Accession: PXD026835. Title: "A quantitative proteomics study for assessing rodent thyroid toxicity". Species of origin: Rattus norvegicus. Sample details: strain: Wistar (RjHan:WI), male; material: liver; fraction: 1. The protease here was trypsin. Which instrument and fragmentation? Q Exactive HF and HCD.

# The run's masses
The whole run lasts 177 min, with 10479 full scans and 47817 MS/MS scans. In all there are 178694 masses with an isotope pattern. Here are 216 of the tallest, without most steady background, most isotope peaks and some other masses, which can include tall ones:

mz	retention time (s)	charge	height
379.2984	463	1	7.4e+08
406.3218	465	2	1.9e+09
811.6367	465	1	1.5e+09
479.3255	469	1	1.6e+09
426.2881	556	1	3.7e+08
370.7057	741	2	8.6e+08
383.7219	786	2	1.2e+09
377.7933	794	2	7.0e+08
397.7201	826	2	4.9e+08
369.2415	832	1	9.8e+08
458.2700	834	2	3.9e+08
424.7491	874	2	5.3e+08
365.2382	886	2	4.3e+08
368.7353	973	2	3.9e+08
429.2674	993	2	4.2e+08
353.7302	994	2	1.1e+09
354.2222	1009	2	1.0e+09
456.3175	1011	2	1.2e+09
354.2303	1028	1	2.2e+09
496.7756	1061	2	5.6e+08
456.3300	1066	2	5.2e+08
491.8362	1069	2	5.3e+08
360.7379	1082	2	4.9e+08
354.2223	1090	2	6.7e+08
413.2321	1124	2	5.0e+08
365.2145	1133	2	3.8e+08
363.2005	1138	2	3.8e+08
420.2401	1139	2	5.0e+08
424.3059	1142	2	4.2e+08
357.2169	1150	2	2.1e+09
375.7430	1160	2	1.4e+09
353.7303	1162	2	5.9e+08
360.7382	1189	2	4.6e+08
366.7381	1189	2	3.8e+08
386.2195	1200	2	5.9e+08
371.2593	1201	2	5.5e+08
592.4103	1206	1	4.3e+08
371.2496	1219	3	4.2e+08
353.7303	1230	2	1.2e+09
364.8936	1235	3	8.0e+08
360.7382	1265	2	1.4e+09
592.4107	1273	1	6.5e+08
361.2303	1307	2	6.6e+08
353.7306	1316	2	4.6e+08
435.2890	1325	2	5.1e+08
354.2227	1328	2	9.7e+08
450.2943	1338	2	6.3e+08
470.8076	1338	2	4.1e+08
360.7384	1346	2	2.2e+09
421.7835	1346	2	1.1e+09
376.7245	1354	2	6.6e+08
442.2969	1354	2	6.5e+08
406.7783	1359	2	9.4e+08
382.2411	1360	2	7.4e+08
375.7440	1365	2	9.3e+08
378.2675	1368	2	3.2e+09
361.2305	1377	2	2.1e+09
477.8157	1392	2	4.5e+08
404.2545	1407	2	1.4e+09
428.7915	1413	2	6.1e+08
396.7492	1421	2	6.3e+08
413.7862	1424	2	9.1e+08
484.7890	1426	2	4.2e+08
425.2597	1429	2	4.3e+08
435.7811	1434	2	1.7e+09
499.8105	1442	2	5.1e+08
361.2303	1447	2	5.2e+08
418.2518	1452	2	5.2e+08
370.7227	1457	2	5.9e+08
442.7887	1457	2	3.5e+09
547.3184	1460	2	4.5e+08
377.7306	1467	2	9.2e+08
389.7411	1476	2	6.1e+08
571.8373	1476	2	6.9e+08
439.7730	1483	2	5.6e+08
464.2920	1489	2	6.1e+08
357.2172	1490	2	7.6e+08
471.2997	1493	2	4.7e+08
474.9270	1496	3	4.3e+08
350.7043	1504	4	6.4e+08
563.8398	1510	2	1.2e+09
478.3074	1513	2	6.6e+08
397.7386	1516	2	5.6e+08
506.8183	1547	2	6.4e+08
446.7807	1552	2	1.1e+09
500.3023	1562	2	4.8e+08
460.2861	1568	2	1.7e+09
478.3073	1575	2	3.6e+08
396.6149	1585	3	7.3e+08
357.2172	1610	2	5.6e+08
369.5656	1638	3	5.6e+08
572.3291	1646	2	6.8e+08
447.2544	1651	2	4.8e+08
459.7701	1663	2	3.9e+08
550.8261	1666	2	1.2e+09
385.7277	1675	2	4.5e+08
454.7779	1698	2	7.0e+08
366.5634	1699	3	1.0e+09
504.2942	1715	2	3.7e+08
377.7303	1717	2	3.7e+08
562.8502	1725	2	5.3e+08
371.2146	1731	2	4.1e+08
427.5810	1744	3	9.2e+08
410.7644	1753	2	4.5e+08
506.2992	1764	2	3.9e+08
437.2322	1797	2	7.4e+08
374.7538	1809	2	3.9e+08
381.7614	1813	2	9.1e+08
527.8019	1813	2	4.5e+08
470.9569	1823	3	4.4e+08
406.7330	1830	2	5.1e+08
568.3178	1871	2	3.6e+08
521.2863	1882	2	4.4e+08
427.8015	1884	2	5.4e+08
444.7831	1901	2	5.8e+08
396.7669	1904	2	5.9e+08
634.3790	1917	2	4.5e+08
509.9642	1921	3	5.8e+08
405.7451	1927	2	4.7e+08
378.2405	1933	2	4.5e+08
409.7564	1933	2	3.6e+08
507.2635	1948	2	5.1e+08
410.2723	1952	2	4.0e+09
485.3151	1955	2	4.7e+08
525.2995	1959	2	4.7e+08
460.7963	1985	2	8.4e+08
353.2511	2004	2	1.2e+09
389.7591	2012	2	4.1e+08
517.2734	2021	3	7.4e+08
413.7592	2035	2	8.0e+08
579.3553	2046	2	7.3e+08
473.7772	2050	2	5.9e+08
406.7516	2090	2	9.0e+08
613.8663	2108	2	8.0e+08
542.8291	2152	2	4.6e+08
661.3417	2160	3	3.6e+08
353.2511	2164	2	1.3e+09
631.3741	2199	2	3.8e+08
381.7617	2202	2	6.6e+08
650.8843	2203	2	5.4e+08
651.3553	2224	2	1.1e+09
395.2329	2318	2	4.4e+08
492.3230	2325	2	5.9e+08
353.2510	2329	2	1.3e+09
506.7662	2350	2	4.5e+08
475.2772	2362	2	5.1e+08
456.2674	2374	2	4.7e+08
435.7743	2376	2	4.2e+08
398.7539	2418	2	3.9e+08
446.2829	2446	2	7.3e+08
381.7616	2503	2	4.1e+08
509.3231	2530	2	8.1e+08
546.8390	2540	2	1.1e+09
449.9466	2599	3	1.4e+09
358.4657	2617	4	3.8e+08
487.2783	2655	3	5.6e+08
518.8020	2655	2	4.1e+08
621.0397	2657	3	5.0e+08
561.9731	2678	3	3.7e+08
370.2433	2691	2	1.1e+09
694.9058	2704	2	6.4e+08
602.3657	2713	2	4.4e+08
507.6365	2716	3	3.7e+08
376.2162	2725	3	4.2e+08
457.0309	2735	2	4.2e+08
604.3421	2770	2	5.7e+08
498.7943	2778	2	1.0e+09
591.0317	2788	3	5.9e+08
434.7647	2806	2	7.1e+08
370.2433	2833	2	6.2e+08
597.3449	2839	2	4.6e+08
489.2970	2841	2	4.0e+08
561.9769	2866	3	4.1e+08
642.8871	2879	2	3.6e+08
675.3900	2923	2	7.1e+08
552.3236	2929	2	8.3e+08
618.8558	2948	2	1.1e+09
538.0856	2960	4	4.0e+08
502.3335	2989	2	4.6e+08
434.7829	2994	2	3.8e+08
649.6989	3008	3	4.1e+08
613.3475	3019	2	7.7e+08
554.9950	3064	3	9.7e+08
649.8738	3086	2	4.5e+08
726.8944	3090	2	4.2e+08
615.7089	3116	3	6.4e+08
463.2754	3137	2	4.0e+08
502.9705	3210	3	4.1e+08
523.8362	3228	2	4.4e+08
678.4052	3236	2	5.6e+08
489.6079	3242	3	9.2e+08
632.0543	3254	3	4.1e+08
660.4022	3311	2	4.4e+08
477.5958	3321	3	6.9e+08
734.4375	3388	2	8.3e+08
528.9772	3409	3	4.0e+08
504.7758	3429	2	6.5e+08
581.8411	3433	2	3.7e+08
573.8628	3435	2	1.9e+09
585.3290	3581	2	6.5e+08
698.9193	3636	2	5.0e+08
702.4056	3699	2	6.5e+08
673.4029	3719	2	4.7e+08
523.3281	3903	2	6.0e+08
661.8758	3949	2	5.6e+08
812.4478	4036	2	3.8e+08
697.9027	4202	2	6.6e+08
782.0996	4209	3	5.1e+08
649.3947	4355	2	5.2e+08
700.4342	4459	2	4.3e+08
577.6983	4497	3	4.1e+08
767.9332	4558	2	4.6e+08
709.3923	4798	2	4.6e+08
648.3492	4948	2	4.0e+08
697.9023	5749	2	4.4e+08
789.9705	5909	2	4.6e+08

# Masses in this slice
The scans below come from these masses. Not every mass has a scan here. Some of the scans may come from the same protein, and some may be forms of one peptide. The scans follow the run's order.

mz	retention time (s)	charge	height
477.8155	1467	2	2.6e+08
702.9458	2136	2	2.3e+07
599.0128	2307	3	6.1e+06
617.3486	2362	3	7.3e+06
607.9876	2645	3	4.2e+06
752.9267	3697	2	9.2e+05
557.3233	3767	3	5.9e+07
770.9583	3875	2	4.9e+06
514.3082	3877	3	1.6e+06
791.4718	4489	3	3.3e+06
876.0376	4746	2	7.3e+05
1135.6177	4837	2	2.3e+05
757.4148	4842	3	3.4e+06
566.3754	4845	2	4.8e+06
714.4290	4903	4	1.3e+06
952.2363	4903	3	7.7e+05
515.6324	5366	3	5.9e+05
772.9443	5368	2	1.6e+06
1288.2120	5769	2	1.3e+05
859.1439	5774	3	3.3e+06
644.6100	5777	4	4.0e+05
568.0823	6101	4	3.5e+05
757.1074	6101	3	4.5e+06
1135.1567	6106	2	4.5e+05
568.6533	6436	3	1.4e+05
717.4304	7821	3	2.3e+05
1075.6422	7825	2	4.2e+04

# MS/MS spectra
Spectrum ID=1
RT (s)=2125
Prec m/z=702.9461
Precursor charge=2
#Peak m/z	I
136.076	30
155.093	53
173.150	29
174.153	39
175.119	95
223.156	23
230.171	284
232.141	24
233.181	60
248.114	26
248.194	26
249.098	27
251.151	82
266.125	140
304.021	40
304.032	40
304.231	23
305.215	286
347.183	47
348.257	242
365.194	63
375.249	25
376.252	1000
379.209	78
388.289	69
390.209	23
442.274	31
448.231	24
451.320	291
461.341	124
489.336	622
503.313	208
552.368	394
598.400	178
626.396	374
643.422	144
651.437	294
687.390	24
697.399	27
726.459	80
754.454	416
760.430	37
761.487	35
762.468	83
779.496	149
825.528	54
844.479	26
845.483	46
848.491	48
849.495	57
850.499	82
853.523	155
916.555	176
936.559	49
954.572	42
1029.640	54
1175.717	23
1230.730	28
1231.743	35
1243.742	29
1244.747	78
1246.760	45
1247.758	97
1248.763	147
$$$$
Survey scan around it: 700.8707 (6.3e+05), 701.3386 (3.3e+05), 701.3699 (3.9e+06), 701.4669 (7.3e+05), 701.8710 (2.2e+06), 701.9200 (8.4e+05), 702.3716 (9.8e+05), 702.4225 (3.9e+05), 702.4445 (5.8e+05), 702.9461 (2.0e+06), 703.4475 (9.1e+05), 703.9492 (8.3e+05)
Best match: [+304.2071]-ALNLHTK[+304.2071]
Conf.: 0.75
From: D-glutamate cyclase, mitochondrial (Dglucy, D4A9W3), if the peptide is right
Explained peaks: 451.32: y1 | 552.37: y2 | 916.56: y5 | 1029.64: y6 | 376.25: b1 | 489.34: b2 | 853.52: b5 | 954.57: b6 | 936.56: b6-18 | 348.26: a1 | 461.34: a2 | 825.53: a5 | 223.16: int LH-28 | 251.15: int LH | 365.19: int NLH | 305.22: whole tag

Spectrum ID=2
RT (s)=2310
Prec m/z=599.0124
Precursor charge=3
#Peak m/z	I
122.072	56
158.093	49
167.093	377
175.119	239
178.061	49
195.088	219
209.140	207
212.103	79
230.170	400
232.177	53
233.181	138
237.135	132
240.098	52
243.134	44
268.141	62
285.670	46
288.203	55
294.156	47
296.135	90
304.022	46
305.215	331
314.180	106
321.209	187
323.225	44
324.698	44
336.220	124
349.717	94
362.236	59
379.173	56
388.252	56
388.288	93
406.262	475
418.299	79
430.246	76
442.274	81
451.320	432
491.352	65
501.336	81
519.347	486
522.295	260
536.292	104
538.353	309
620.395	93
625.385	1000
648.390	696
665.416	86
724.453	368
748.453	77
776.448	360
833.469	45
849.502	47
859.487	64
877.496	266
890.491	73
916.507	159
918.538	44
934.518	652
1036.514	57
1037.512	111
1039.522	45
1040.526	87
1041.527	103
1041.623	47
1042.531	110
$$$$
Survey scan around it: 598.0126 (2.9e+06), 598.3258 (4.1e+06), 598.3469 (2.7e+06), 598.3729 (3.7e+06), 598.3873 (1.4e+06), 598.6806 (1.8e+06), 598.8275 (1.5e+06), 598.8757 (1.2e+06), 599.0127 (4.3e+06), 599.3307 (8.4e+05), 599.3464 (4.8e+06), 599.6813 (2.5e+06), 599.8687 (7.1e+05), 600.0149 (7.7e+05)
Best match: [+304.2071]-TLEQTGHVSSK[+304.2071]
Conf.: 0.99
From: IQ motif containing GTPase activating protein 2 (Iqgap2, A0A8I6AM38)
Explained peaks: 451.32: y1 | 538.35: y2 | 625.39: y3 | 724.45: y4 | 918.54: y6 | 406.26: b1 | 519.35: b2 | 648.39: b3 | 776.45: b4 | 877.50: b5 | 934.52: b6 | 536.29: b7(2+) | 501.34: b2-18 | 859.49: b5-18 | 916.51: b6-18 | 491.35: a2 | 620.40: a3 | 748.45: a4 | 849.50: a5 | 167.09: int GH-28 | 195.09: int GH | 209.14: int HV-28 | 237.14: int HV | 243.13: int LE | 294.16: int GHV | 296.14: int TGH | 305.22: whole tag

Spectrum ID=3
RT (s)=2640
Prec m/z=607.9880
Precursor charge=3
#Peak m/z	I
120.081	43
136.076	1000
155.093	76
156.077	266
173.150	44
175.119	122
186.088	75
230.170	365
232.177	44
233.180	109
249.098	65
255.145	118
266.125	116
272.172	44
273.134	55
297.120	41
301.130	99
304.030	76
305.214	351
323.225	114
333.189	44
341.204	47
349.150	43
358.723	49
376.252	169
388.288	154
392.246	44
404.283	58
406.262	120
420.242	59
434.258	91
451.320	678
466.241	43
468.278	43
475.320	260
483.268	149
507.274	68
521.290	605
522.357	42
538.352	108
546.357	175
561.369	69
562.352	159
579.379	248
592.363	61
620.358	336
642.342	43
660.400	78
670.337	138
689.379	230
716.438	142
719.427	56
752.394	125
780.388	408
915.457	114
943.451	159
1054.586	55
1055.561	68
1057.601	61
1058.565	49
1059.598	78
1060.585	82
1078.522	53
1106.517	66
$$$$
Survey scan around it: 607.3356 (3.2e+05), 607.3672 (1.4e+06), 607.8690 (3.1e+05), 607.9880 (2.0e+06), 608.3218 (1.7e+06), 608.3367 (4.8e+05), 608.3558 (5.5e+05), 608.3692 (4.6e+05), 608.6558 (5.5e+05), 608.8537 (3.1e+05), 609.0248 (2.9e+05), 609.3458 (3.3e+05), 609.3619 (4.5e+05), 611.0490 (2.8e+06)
Best match: [+304.2071]-TDVC[+57.0215]YYHQK[+304.2071]
Conf.: 0.99
From: Beta-galactoside alpha-2,6-sialyltransferase 1 (St6gal1, P13721)
Explained peaks: 451.32: y1 | 579.38: y2 | 716.44: y3 | 358.72: y3(2+) | 406.26: b1 | 521.29: b2 | 620.36: b3 | 780.39: b4 | 943.45: b5 | 1106.52: b6 | 561.37: y2-18 | 562.35: y2-17 | 592.36: a3 | 752.39: a4 | 915.46: a5 | 1078.52: a6 | 266.13: int HQ | 273.13: int YH-28 | 301.13: int YH | 136.08: Y immonium | 305.21: whole tag

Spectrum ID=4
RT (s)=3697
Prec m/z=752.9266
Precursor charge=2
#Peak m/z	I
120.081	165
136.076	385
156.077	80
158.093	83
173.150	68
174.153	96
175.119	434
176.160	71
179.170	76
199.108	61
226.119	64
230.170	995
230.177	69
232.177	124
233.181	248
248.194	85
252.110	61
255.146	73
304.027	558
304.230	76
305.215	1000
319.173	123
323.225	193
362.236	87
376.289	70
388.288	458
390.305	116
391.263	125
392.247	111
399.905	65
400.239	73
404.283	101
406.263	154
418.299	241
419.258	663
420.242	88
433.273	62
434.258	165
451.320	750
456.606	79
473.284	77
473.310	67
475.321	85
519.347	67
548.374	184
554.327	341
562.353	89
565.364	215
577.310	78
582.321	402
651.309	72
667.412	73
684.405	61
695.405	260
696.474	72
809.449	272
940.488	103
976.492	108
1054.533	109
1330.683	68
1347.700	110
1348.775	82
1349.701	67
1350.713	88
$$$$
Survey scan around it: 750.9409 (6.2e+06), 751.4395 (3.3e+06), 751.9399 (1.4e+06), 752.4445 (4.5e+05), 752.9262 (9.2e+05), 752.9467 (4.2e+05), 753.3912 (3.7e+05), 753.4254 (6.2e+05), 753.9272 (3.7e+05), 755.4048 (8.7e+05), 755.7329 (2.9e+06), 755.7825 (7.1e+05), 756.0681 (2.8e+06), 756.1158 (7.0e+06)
Best match: [+304.2071]-NYLNMNK[+304.2071]
Conf.: 0.99
From: Beta-galactoside alpha-2,6-sialyltransferase 1 (St6gal1, P13721)
Explained peaks: 451.32: y1 | 565.36: y2 | 419.26: b1 | 582.32: b2 | 695.41: b3 | 809.45: b4 | 940.49: b5 | 1054.53: b6 | 391.26: a1 | 554.33: a2 | 667.41: a3 | 136.08: Y immonium | 305.22: whole tag

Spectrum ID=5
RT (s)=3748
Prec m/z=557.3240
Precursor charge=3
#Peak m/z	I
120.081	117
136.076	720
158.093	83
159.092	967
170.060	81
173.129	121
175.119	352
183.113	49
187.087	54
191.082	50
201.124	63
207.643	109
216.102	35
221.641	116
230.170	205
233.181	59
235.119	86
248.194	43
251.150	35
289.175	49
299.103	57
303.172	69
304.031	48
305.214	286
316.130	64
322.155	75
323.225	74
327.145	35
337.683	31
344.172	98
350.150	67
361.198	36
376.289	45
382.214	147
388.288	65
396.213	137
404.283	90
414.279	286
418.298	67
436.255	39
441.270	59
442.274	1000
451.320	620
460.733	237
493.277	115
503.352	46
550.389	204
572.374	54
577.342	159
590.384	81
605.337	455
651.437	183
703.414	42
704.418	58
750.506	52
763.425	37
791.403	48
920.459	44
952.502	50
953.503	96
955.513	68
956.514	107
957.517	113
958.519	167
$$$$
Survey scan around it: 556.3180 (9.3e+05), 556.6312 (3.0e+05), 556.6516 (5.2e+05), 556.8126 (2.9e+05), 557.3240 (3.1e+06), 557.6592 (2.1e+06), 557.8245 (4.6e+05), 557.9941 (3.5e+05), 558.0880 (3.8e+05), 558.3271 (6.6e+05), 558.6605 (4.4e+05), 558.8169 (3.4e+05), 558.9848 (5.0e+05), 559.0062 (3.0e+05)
Best match: [+304.2071]-HYWEVTVK[+304.2071]
Conf.: 0.99
From: SPRY domain-containing protein 4 (Spryd4, Q4FZT8)
Explained peaks: 451.32: y1 | 550.39: y2 | 651.44: y3 | 750.51: y4 | 442.27: b1 | 221.64: b1(2+) | 605.34: b2 | 303.17: b2(2+) | 396.21: b3(2+) | 920.46: b4 | 460.73: b4(2+) | 414.28: a1 | 577.34: a2 | 763.43: a3 | 173.13: int VT-28 | 183.11: int VT-18 | 201.12: int VT | 316.13: int WE | 322.16: int YW-28 | 350.15: int YW | 136.08: Y immonium | 159.09: W immonium | 305.21: whole tag

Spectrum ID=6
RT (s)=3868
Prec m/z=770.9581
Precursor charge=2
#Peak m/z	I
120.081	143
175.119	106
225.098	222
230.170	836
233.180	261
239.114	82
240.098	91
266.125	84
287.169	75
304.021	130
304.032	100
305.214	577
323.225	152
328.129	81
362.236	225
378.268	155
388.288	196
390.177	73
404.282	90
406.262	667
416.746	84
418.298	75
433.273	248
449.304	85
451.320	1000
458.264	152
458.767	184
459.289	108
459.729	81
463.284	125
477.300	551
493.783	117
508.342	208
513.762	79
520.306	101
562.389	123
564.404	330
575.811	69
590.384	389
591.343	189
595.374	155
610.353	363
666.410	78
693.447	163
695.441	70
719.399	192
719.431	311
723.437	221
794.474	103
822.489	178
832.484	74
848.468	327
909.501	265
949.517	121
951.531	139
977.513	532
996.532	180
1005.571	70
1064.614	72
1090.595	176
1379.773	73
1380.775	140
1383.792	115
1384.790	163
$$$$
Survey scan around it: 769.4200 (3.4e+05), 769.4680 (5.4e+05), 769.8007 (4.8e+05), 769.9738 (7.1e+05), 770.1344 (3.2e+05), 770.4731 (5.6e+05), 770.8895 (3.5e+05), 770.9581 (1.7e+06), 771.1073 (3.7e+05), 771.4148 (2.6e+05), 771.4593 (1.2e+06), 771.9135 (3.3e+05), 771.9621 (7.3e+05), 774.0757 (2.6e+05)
Best match: [+304.2071]-TALEEEIK[+304.2071]
Conf.: 0.99
From: IQ motif containing GTPase activating protein 2 (Iqgap2, A0A8I6AM38)
Explained peaks: 451.32: y1 | 564.40: y2 | 693.45: y3 | 822.49: y4 | 951.53: y5 | 1064.61: y6 | 406.26: b1 | 477.30: b2 | 590.38: b3 | 719.43: b4 | 848.47: b5 | 977.51: b6 | 1090.60: b7 | 459.29: b2-18 | 378.27: a1 | 449.30: a2 | 562.39: a3 | 949.52: a6 | 305.21: whole tag

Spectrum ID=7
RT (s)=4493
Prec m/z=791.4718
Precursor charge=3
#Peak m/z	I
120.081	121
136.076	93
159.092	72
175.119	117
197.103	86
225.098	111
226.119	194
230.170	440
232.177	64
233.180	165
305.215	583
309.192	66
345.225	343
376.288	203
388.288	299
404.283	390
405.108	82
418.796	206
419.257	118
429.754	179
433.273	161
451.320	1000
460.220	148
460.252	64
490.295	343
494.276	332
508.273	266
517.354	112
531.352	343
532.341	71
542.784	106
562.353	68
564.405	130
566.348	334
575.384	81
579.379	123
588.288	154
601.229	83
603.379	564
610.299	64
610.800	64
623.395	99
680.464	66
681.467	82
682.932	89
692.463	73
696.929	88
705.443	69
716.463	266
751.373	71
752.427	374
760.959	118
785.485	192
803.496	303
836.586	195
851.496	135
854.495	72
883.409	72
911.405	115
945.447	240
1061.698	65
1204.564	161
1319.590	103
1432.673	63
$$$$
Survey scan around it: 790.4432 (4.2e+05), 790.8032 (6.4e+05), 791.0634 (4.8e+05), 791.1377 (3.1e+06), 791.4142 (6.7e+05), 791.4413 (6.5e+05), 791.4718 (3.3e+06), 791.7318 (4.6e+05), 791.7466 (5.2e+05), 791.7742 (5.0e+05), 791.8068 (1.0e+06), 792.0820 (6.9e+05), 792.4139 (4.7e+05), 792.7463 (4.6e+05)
Best match: [+304.2071]-VK[+304.2071]PQPSFQVWDK[+304.2071] selected as M+1
Conf.: 0.99
From: Beta-galactoside alpha-2,6-sialyltransferase 1 (St6gal1, P13721)
Explained peaks: 451.32: y1 | 566.35: y2 | 752.43: y3 | 851.50: y4 | 404.28: b1 | 836.59: b2 | 418.80: b2(2+) | 1061.70: b4 | 531.35: b4(2+) | 623.40: b6(2+) | 696.93: b7(2+) | 760.96: b8(2+) | 376.29: a1 | 460.22: int QPSF | 120.08: F immonium | 159.09: W immonium | 305.22: whole tag

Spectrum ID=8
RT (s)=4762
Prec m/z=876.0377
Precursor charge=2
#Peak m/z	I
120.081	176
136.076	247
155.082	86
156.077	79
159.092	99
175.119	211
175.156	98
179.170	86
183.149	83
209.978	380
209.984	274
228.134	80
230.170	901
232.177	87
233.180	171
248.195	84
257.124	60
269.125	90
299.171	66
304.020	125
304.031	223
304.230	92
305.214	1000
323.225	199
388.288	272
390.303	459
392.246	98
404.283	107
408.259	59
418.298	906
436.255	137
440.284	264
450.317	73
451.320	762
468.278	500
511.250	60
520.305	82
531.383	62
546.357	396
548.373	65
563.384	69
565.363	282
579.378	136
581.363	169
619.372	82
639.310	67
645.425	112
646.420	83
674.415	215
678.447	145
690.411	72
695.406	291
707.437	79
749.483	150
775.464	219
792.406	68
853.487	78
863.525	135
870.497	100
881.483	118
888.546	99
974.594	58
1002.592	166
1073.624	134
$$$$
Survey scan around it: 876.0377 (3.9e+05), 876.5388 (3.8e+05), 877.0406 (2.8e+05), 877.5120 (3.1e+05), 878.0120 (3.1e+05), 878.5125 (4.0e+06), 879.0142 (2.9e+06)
Best match: [+304.2071]-LQQTLNALNK[+304.2071]
Conf.: 0.99
From: IQ motif containing GTPase activating protein 2 (Iqgap2, A0A8I6AM38)
Explained peaks: 451.32: y1 | 565.36: y2 | 678.45: y3 | 749.48: y4 | 863.53: y5 | 418.30: b1 | 546.36: b2 | 674.42: b3 | 775.46: b4 | 888.55: b5 | 1002.59: b6 | 1073.62: b7 | 390.30: a1 | 646.42: a3 | 974.59: a6 | 299.17: int LNA | 305.21: whole tag

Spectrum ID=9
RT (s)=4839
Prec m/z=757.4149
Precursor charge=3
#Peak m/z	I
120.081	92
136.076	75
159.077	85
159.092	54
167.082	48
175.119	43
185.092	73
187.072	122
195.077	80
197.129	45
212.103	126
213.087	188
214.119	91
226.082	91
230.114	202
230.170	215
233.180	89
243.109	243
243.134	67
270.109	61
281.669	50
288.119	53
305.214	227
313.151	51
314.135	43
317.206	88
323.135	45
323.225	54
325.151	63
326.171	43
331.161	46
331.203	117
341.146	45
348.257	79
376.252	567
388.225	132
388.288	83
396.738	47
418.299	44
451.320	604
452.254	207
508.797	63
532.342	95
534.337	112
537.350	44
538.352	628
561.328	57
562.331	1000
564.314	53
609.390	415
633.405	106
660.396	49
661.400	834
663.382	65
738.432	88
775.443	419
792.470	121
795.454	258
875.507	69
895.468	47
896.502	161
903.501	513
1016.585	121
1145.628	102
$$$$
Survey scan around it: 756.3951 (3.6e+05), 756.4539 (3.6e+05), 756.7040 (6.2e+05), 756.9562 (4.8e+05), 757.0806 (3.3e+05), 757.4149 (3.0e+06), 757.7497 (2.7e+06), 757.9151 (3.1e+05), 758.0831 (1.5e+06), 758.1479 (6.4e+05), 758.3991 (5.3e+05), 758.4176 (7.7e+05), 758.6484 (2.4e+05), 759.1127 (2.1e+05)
Best match: [+304.2071]-AWVNQLETQTGEASK[+304.2071]
Conf.: 0.99
From: IQ motif containing GTPase activating protein 2 (Iqgap2, A0A8I6AM38)
Explained peaks: 451.32: y1 | 538.35: y2 | 609.39: y3 | 738.43: y4 | 795.45: y5 | 896.50: y6 | 376.25: b1 | 562.33: b2 | 661.40: b3 | 775.44: b4 | 903.50: b5 | 1016.59: b6 | 1145.63: b7 | 348.26: a1 | 534.34: a2 | 633.41: a3 | 875.51: a5 | 159.08: int TG | 187.07: int GE | 212.10: int TQ-18 | 214.12: int VN | 230.11: int TQ | 243.11: int NQ | 243.13: int LE | 270.11: int TGE-18 | 288.12: int TGE | 313.15: int TQT-18 | 331.16: int TQT | 159.09: W immonium | 305.21: whole tag

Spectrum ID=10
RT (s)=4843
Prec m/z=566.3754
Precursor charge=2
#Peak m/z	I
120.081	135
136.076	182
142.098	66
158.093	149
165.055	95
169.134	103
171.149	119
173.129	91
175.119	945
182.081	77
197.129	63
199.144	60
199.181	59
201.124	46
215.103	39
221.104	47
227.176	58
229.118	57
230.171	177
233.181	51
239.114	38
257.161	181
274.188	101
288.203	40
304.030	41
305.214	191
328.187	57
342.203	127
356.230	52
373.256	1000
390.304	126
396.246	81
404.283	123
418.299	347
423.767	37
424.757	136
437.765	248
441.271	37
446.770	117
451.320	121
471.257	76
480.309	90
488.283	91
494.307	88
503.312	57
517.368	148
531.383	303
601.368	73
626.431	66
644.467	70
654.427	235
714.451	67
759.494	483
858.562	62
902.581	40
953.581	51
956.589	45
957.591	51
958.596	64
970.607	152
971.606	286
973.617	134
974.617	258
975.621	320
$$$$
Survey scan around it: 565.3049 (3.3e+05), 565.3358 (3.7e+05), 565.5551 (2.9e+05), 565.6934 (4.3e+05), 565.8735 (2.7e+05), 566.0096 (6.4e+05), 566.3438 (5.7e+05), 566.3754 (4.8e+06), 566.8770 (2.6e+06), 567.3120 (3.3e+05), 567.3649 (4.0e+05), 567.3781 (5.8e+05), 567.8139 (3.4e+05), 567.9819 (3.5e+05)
Best match: [+304.2071]-LIIDVVR
Conf.: 0.99
From: IQ motif containing GTPase activating protein 2 (Iqgap2, A0A8I6AM38)
Explained peaks: 175.12: y1 | 274.19: y2 | 373.26: y3 | 488.28: y4 | 601.37: y5 | 714.45: y6 | 418.30: b1 | 531.38: b2 | 644.47: b3 | 759.49: b4 | 858.56: b5 | 158.09: y1-17 | 257.16: y2-17 | 356.23: y3-17 | 471.26: y4-17 | 390.30: a1 | 171.15: int VV-28 | 199.14: int VV | 199.18: int II-28 | 201.12: int ID-28 | 215.10: int DV | 227.18: int II | 229.12: int ID | 328.19: int IDV | 342.20: int IID | 441.27: int IIDV | 305.21: whole tag

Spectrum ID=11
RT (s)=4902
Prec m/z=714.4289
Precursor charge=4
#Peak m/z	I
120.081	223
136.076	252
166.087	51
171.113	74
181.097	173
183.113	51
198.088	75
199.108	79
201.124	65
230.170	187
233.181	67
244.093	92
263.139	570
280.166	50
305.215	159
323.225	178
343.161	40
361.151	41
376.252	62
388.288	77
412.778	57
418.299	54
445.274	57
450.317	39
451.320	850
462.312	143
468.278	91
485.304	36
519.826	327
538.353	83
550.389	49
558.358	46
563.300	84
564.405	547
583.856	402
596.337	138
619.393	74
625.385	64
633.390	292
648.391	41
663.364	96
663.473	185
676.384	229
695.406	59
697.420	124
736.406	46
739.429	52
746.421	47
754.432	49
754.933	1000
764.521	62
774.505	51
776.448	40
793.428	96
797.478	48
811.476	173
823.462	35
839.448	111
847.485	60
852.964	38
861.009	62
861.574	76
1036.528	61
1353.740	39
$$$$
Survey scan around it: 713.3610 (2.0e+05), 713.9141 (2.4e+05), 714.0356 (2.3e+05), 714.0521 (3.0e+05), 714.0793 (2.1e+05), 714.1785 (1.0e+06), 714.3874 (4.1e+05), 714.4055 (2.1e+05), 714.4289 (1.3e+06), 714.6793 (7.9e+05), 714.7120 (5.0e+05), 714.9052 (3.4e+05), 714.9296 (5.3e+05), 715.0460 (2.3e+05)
Best match: [+304.2071]-SK[+304.2071]VDQVQDIVTGNPTVIK[+304.2071] selected as M+1
Conf.: 0.99
From: IQ motif containing GTPase activating protein 2 (Iqgap2, A0A8I6AM38)
Explained peaks: 451.32: y1 | 564.41: y2 | 663.47: y3 | 764.52: y4 | 861.57: y5 | 412.78: b2(2+) | 462.31: b3(2+) | 519.83: b4(2+) | 583.86: b5(2+) | 633.39: b6(2+) | 697.42: b7(2+) | 754.93: b8(2+) | 811.48: b9(2+) | 861.01: b10(2+) | 746.42: b8-17(2+) | 171.11: int PT-28 | 181.10: int PT-18 | 183.11: int VT-18 | 199.11: int PT | 201.12: int VT | 244.09: int DQ | 343.16: int VDQ | 305.22: whole tag

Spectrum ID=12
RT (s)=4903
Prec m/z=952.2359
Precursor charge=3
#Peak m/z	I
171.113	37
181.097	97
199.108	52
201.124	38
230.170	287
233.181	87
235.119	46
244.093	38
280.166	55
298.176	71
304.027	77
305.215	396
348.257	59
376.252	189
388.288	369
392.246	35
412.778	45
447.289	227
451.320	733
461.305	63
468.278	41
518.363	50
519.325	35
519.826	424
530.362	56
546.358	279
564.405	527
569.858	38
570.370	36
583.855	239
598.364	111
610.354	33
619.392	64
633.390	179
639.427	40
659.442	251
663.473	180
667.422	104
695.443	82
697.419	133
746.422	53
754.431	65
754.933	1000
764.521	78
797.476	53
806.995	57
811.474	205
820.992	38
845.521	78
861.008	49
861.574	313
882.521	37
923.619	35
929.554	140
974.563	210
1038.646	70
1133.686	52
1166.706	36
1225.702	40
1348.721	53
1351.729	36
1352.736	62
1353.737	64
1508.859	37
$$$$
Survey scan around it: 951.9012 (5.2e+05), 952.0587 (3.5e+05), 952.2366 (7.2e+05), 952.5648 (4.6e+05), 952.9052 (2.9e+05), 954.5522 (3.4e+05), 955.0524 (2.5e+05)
Best match: [+304.2071]-SK[+304.2071]VDQVQDIVTGNPTVIK[+304.2071] selected as M+1
Conf.: 0.99
From: IQ motif containing GTPase activating protein 2 (Iqgap2, A0A8I6AM38)
Explained peaks: 451.32: y1 | 564.41: y2 | 663.47: y3 | 764.52: y4 | 861.57: y5 | 1133.69: y8 | 392.25: b1 | 412.78: b2(2+) | 923.62: b3 | 1038.65: b4 | 519.83: b4(2+) | 1166.71: b5 | 583.86: b5(2+) | 633.39: b6(2+) | 697.42: b7(2+) | 1508.86: b8 | 754.93: b8(2+) | 811.47: b9(2+) | 861.01: b10(2+) | 746.42: b8-17(2+) | 171.11: int PT-28 | 181.10: int PT-18 | 199.11: int PT | 201.12: int VT | 244.09: int DQ | 280.17: int PTV-18 | 298.18: int PTV | 305.22: whole tag

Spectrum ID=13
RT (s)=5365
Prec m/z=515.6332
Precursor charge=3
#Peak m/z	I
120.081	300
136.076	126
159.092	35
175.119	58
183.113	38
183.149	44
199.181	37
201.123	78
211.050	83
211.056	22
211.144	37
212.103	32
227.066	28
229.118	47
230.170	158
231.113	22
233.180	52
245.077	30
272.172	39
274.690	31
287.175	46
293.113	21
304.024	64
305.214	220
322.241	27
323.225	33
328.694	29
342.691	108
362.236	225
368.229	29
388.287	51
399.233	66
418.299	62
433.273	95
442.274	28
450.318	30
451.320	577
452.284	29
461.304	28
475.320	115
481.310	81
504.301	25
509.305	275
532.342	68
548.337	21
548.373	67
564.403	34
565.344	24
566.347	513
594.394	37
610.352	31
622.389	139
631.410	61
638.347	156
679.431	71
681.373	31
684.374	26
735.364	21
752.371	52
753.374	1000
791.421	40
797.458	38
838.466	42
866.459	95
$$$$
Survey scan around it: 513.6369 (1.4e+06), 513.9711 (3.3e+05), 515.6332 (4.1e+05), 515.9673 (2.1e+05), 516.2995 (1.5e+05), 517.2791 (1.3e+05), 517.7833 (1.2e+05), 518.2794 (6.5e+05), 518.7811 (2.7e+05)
Best match: [+304.2071]-GFEDLLDK[+304.2071]
Conf.: 0.99
From: Solute carrier family 22 member 7 (Slc22a7, Q5RLM2)
Explained peaks: 451.32: y1 | 566.35: y2 | 679.43: y3 | 362.24: b1 | 509.31: b2 | 638.35: b3 | 753.37: b4 | 866.46: b5 | 548.34: y2-18 | 735.36: b4-18 | 481.31: a2 | 610.35: a3 | 838.47: a5 | 201.12: int DL-28 | 227.07: int ED-18 | 229.12: int DL | 245.08: int ED | 120.08: F immonium | 305.21: whole tag

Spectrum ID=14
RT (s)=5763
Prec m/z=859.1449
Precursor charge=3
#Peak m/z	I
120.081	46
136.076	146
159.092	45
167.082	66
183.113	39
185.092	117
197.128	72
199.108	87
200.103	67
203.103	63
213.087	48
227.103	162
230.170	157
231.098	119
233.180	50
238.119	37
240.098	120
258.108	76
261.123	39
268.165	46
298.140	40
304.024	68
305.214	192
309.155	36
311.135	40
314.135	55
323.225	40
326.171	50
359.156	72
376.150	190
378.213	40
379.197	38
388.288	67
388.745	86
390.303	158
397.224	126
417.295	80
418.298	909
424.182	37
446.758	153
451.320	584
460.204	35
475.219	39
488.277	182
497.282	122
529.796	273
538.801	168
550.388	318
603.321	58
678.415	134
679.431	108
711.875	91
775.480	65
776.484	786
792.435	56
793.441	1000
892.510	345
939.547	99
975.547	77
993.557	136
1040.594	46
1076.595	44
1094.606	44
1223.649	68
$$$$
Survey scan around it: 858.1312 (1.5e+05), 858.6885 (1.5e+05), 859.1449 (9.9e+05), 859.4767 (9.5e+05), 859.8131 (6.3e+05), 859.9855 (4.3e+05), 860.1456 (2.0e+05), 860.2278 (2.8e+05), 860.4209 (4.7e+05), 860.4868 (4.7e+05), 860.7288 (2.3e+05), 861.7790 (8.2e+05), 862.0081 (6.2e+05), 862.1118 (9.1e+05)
Best match: [+304.2071]-LPYDVTTEQALTYPEVK[+304.2071]
Conf.: 0.99
From: IQ motif containing GTPase activating protein 2 (Iqgap2, A0A8I6AM38)
Explained peaks: 451.32: y1 | 550.39: y2 | 679.43: y3 | 776.48: y4 | 388.75: y4(2+) | 939.55: y5 | 1040.59: y6 | 418.30: b1 | 678.42: b3 | 793.44: b4 | 892.51: b5 | 993.56: b6 | 1094.61: b7 | 1223.65: b8 | 975.55: b6-18 | 1076.60: b7-18 | 390.30: a1 | 185.09: int TT-18 | 199.11: int PE-28 | 200.10: int QA | 203.10: int TT | 213.09: int TE-18 | 227.10: int PE | 231.10: int TE | 240.10: int EQ-18 | 258.11: int EQ | 261.12: int PY | 326.17: int PEV | 359.16: int TEQ | 376.15: int PYD | 460.20: int TTEQ | 475.22: int PYDV | 136.08: Y immonium | 305.21: whole tag

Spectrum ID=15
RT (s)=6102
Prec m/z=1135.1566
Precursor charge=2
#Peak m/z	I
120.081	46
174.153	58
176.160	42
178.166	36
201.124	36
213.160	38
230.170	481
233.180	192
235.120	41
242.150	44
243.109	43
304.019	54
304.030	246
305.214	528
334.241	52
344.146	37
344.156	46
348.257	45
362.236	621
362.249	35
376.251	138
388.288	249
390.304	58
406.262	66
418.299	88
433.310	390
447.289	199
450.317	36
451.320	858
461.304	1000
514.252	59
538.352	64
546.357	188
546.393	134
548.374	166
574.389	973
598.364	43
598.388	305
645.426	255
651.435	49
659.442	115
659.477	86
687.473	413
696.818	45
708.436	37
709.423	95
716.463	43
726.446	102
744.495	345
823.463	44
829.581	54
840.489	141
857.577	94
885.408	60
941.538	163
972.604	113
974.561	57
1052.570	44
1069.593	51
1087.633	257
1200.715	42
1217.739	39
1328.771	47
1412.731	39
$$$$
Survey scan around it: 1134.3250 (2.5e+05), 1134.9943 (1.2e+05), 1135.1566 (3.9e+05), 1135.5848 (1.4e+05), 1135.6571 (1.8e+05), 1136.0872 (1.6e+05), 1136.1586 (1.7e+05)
Best match: [+304.2071]-GVLLGIDDLQTNQFK[+304.2071]
Conf.: 0.99
From: IQ motif containing GTPase activating protein 2 (Iqgap2, A0A8I6AM38)
Explained peaks: 451.32: y1 | 598.39: y2 | 726.45: y3 | 840.49: y4 | 941.54: y5 | 1069.59: y6 | 1412.73: y9 | 362.24: b1 | 461.30: b2 | 574.39: b3 | 687.47: b4 | 744.50: b5 | 857.58: b6 | 972.60: b7 | 1087.63: b8 | 1200.72: b9 | 1328.77: b10 | 708.44: y3-18 | 709.42: y3-17 | 823.46: y4-17 | 1052.57: y6-17 | 334.24: a1 | 433.31: a2 | 546.39: a3 | 659.48: a4 | 829.58: a6 | 213.16: int VL | 242.15: int LQ | 243.11: int NQ | 344.15: int IDD | 344.16: int QTN | 120.08: F immonium | 305.21: whole tag

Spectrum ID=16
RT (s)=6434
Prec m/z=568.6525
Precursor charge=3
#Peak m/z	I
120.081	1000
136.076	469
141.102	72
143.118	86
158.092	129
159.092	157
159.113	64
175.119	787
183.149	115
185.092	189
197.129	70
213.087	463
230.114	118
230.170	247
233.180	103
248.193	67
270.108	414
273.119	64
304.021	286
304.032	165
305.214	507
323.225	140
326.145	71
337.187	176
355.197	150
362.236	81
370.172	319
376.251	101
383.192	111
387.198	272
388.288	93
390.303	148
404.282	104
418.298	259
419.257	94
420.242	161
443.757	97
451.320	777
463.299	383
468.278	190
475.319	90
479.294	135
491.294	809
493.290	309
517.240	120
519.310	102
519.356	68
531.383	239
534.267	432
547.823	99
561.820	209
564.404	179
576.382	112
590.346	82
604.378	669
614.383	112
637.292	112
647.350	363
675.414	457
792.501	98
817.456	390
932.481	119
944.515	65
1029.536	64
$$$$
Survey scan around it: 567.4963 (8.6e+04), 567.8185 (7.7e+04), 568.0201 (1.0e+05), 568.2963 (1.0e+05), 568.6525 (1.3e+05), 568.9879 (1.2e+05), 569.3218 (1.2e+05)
Best match: [+304.2071]-WLAPDGLIFPDR
Conf.: 0.99
From: Protein arginine N-methyltransferase 1 (Prmt1, Q63009)
Explained peaks: 175.12: y1 | 387.20: y3 | 534.27: y4 | 647.35: y5 | 817.46: y7 | 932.48: y8 | 1029.54: y9 | 491.29: b1 | 604.38: b2 | 675.41: b3 | 944.52: b6 | 158.09: y1-17 | 273.12: y2-17 | 370.17: y3-17 | 517.24: y4-17 | 463.30: a1 | 576.38: a2 | 185.09: int PD-28 | 213.09: int PD | 270.11: int PDG | 383.19: int PDGL | 120.08: F immonium | 159.09: W immonium | 305.21: whole tag

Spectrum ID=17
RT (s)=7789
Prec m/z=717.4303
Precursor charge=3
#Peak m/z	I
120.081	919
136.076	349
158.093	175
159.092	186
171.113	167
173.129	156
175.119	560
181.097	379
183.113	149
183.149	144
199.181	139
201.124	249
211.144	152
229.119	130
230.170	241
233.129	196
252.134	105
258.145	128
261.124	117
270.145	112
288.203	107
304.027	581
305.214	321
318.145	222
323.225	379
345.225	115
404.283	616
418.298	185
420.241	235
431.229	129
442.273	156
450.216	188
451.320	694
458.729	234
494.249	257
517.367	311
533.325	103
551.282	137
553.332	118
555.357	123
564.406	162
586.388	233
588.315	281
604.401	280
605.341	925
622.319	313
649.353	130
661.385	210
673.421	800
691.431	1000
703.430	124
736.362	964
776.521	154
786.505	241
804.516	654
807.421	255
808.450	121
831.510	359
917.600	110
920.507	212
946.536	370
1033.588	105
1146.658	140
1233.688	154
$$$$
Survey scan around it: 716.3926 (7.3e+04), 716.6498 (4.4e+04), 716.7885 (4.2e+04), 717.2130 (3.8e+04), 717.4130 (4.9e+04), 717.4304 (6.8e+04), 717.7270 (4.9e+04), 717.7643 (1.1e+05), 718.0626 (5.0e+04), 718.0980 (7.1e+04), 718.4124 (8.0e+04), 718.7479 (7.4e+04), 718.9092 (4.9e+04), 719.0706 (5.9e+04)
Best match: [+304.2071]-VLSSIISSLDLLPYGLR
Conf.: 0.99
From: IQ motif containing GTPase activating protein 2 (Iqgap2, A0A8I6AM38)
Explained peaks: 175.12: y1 | 288.20: y2 | 345.23: y3 | 605.34: y5 | 831.51: y7 | 946.54: y8 | 1146.66: y10 | 1233.69: y11 | 404.28: b1 | 517.37: b2 | 604.40: b3 | 691.43: b4 | 804.52: b5 | 917.60: b6 | 158.09: y1-17 | 588.32: y5-17 | 808.45: y15-18(2+) | 586.39: b3-18 | 673.42: b4-18 | 786.51: b5-18 | 776.52: a5 | 171.11: int GL | 173.13: int LS-28 | 183.11: int LS-18 | 183.15: int LP-28 | 201.12: int LS | 211.14: int LP | 229.12: int LD | 233.13: int PY-28 | 261.12: int PY | 318.15: int PYG | 431.23: int LPYG | 136.08: Y immonium | 305.21: whole tag

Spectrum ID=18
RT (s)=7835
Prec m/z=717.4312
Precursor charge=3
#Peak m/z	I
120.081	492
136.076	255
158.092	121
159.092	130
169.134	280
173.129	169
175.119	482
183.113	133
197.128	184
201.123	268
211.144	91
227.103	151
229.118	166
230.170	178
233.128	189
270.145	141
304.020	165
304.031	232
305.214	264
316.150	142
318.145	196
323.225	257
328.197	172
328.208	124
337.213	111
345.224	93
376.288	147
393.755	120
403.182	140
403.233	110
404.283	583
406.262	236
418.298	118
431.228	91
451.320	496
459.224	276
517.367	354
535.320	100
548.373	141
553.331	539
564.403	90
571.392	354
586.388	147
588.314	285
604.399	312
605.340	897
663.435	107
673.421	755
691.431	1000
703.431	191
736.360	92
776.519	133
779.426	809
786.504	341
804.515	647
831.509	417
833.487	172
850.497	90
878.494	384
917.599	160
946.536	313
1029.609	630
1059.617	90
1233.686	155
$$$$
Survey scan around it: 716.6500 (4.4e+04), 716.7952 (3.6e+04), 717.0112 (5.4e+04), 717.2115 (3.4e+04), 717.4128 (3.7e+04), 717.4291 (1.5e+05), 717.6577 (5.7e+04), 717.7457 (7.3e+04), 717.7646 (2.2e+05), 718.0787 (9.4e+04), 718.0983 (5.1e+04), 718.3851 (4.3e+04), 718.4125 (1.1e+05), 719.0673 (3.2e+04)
The same precursor as scan 17. Shared peaks include scan 17's b5, b6, y1, y3, y5, y7, y8 and y11.
Best match: [+304.2071]-VLSSIISSLDLLPYGLR
Conf.: 0.99
From: IQ motif containing GTPase activating protein 2 (Iqgap2, A0A8I6AM38)
Explained peaks: 175.12: y1 | 345.22: y3 | 605.34: y5 | 831.51: y7 | 946.54: y8 | 1059.62: y9 | 1233.69: y11 | 404.28: b1 | 517.37: b2 | 604.40: b3 | 691.43: b4 | 804.52: b5 | 917.60: b6 | 158.09: y1-17 | 328.20: y3-17 | 588.31: y5-17 | 586.39: b3-18 | 673.42: b4-18 | 786.50: b5-18 | 376.29: a1 | 663.44: a4 | 776.52: a5 | 173.13: int LS-28 | 183.11: int LS-18 | 201.12: int LS | 211.14: int LP | 229.12: int LD | 316.15: int SLD | 318.15: int PYG | 403.18: int SSLD | 431.23: int LPYG | 136.08: Y immonium | 305.21: whole tag

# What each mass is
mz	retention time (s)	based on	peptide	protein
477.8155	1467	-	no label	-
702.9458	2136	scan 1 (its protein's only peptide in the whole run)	[+304.2071]-ALNLHTK[+304.2071] (uncertain)	Dglucy, if the peptide is right (rests on one peptide)
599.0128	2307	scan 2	[+304.2071]-TLEQTGHVSSK[+304.2071]	Iqgap2
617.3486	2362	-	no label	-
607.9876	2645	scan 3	[+304.2071]-TDVC[+57.0215]YYHQK[+304.2071]	St6gal1
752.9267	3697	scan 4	[+304.2071]-NYLNMNK[+304.2071]	St6gal1
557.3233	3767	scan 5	[+304.2071]-HYWEVTVK[+304.2071]	Spryd4
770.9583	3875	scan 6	[+304.2071]-TALEEEIK[+304.2071]	Iqgap2
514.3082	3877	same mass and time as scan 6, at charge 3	[+304.2071]-TALEEEIK[+304.2071]	Iqgap2
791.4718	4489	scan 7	[+304.2071]-VK[+304.2071]PQPSFQVWDK[+304.2071] selected as M+1	St6gal1
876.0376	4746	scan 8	[+304.2071]-LQQTLNALNK[+304.2071]	Iqgap2
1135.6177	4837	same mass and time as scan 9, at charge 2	[+304.2071]-AWVNQLETQTGEASK[+304.2071]	Iqgap2
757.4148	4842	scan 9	[+304.2071]-AWVNQLETQTGEASK[+304.2071]	Iqgap2
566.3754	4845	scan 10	[+304.2071]-LIIDVVR	Iqgap2
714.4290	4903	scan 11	[+304.2071]-SK[+304.2071]VDQVQDIVTGNPTVIK[+304.2071] selected as M+1	Iqgap2
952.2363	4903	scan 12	[+304.2071]-SK[+304.2071]VDQVQDIVTGNPTVIK[+304.2071] selected as M+1	Iqgap2
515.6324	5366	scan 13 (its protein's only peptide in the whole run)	[+304.2071]-GFEDLLDK[+304.2071]	Slc22a7 (rests on one peptide)
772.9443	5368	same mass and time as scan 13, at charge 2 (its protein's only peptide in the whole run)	[+304.2071]-GFEDLLDK[+304.2071]	Slc22a7 (rests on one peptide)
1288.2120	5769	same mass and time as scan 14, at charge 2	[+304.2071]-LPYDVTTEQALTYPEVK[+304.2071]	Iqgap2
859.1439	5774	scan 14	[+304.2071]-LPYDVTTEQALTYPEVK[+304.2071]	Iqgap2
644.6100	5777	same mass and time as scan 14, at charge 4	[+304.2071]-LPYDVTTEQALTYPEVK[+304.2071]	Iqgap2
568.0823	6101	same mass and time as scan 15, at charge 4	[+304.2071]-GVLLGIDDLQTNQFK[+304.2071]	Iqgap2
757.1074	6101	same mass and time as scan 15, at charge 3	[+304.2071]-GVLLGIDDLQTNQFK[+304.2071]	Iqgap2
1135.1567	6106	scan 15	[+304.2071]-GVLLGIDDLQTNQFK[+304.2071]	Iqgap2
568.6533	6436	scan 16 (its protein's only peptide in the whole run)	[+304.2071]-WLAPDGLIFPDR	Prmt1 (rests on one peptide)
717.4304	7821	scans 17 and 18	[+304.2071]-VLSSIISSLDLLPYGLR	Iqgap2
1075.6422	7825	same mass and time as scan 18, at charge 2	[+304.2071]-VLSSIISSLDLLPYGLR	Iqgap2

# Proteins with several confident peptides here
- Scans 2, 6, 8, 9, 10, 11, 12, 14, 15, 17 and 18: 9 peptides of IQ motif containing GTPase activating protein 2 (Iqgap2, A0A8I6AM38). These scans cover residues 941-966, 1010-1041, 1058-1074, 1306-1312, 1380-1390, 1421-1430 and 1490-1504 of its 1575 residues.
- Scans 3, 4 and 7: 3 peptides of Beta-galactoside alpha-2,6-sialyltransferase 1 (St6gal1, P13721). These scans cover residues 84-95, 112-118 and 347-355 of its 403 residues.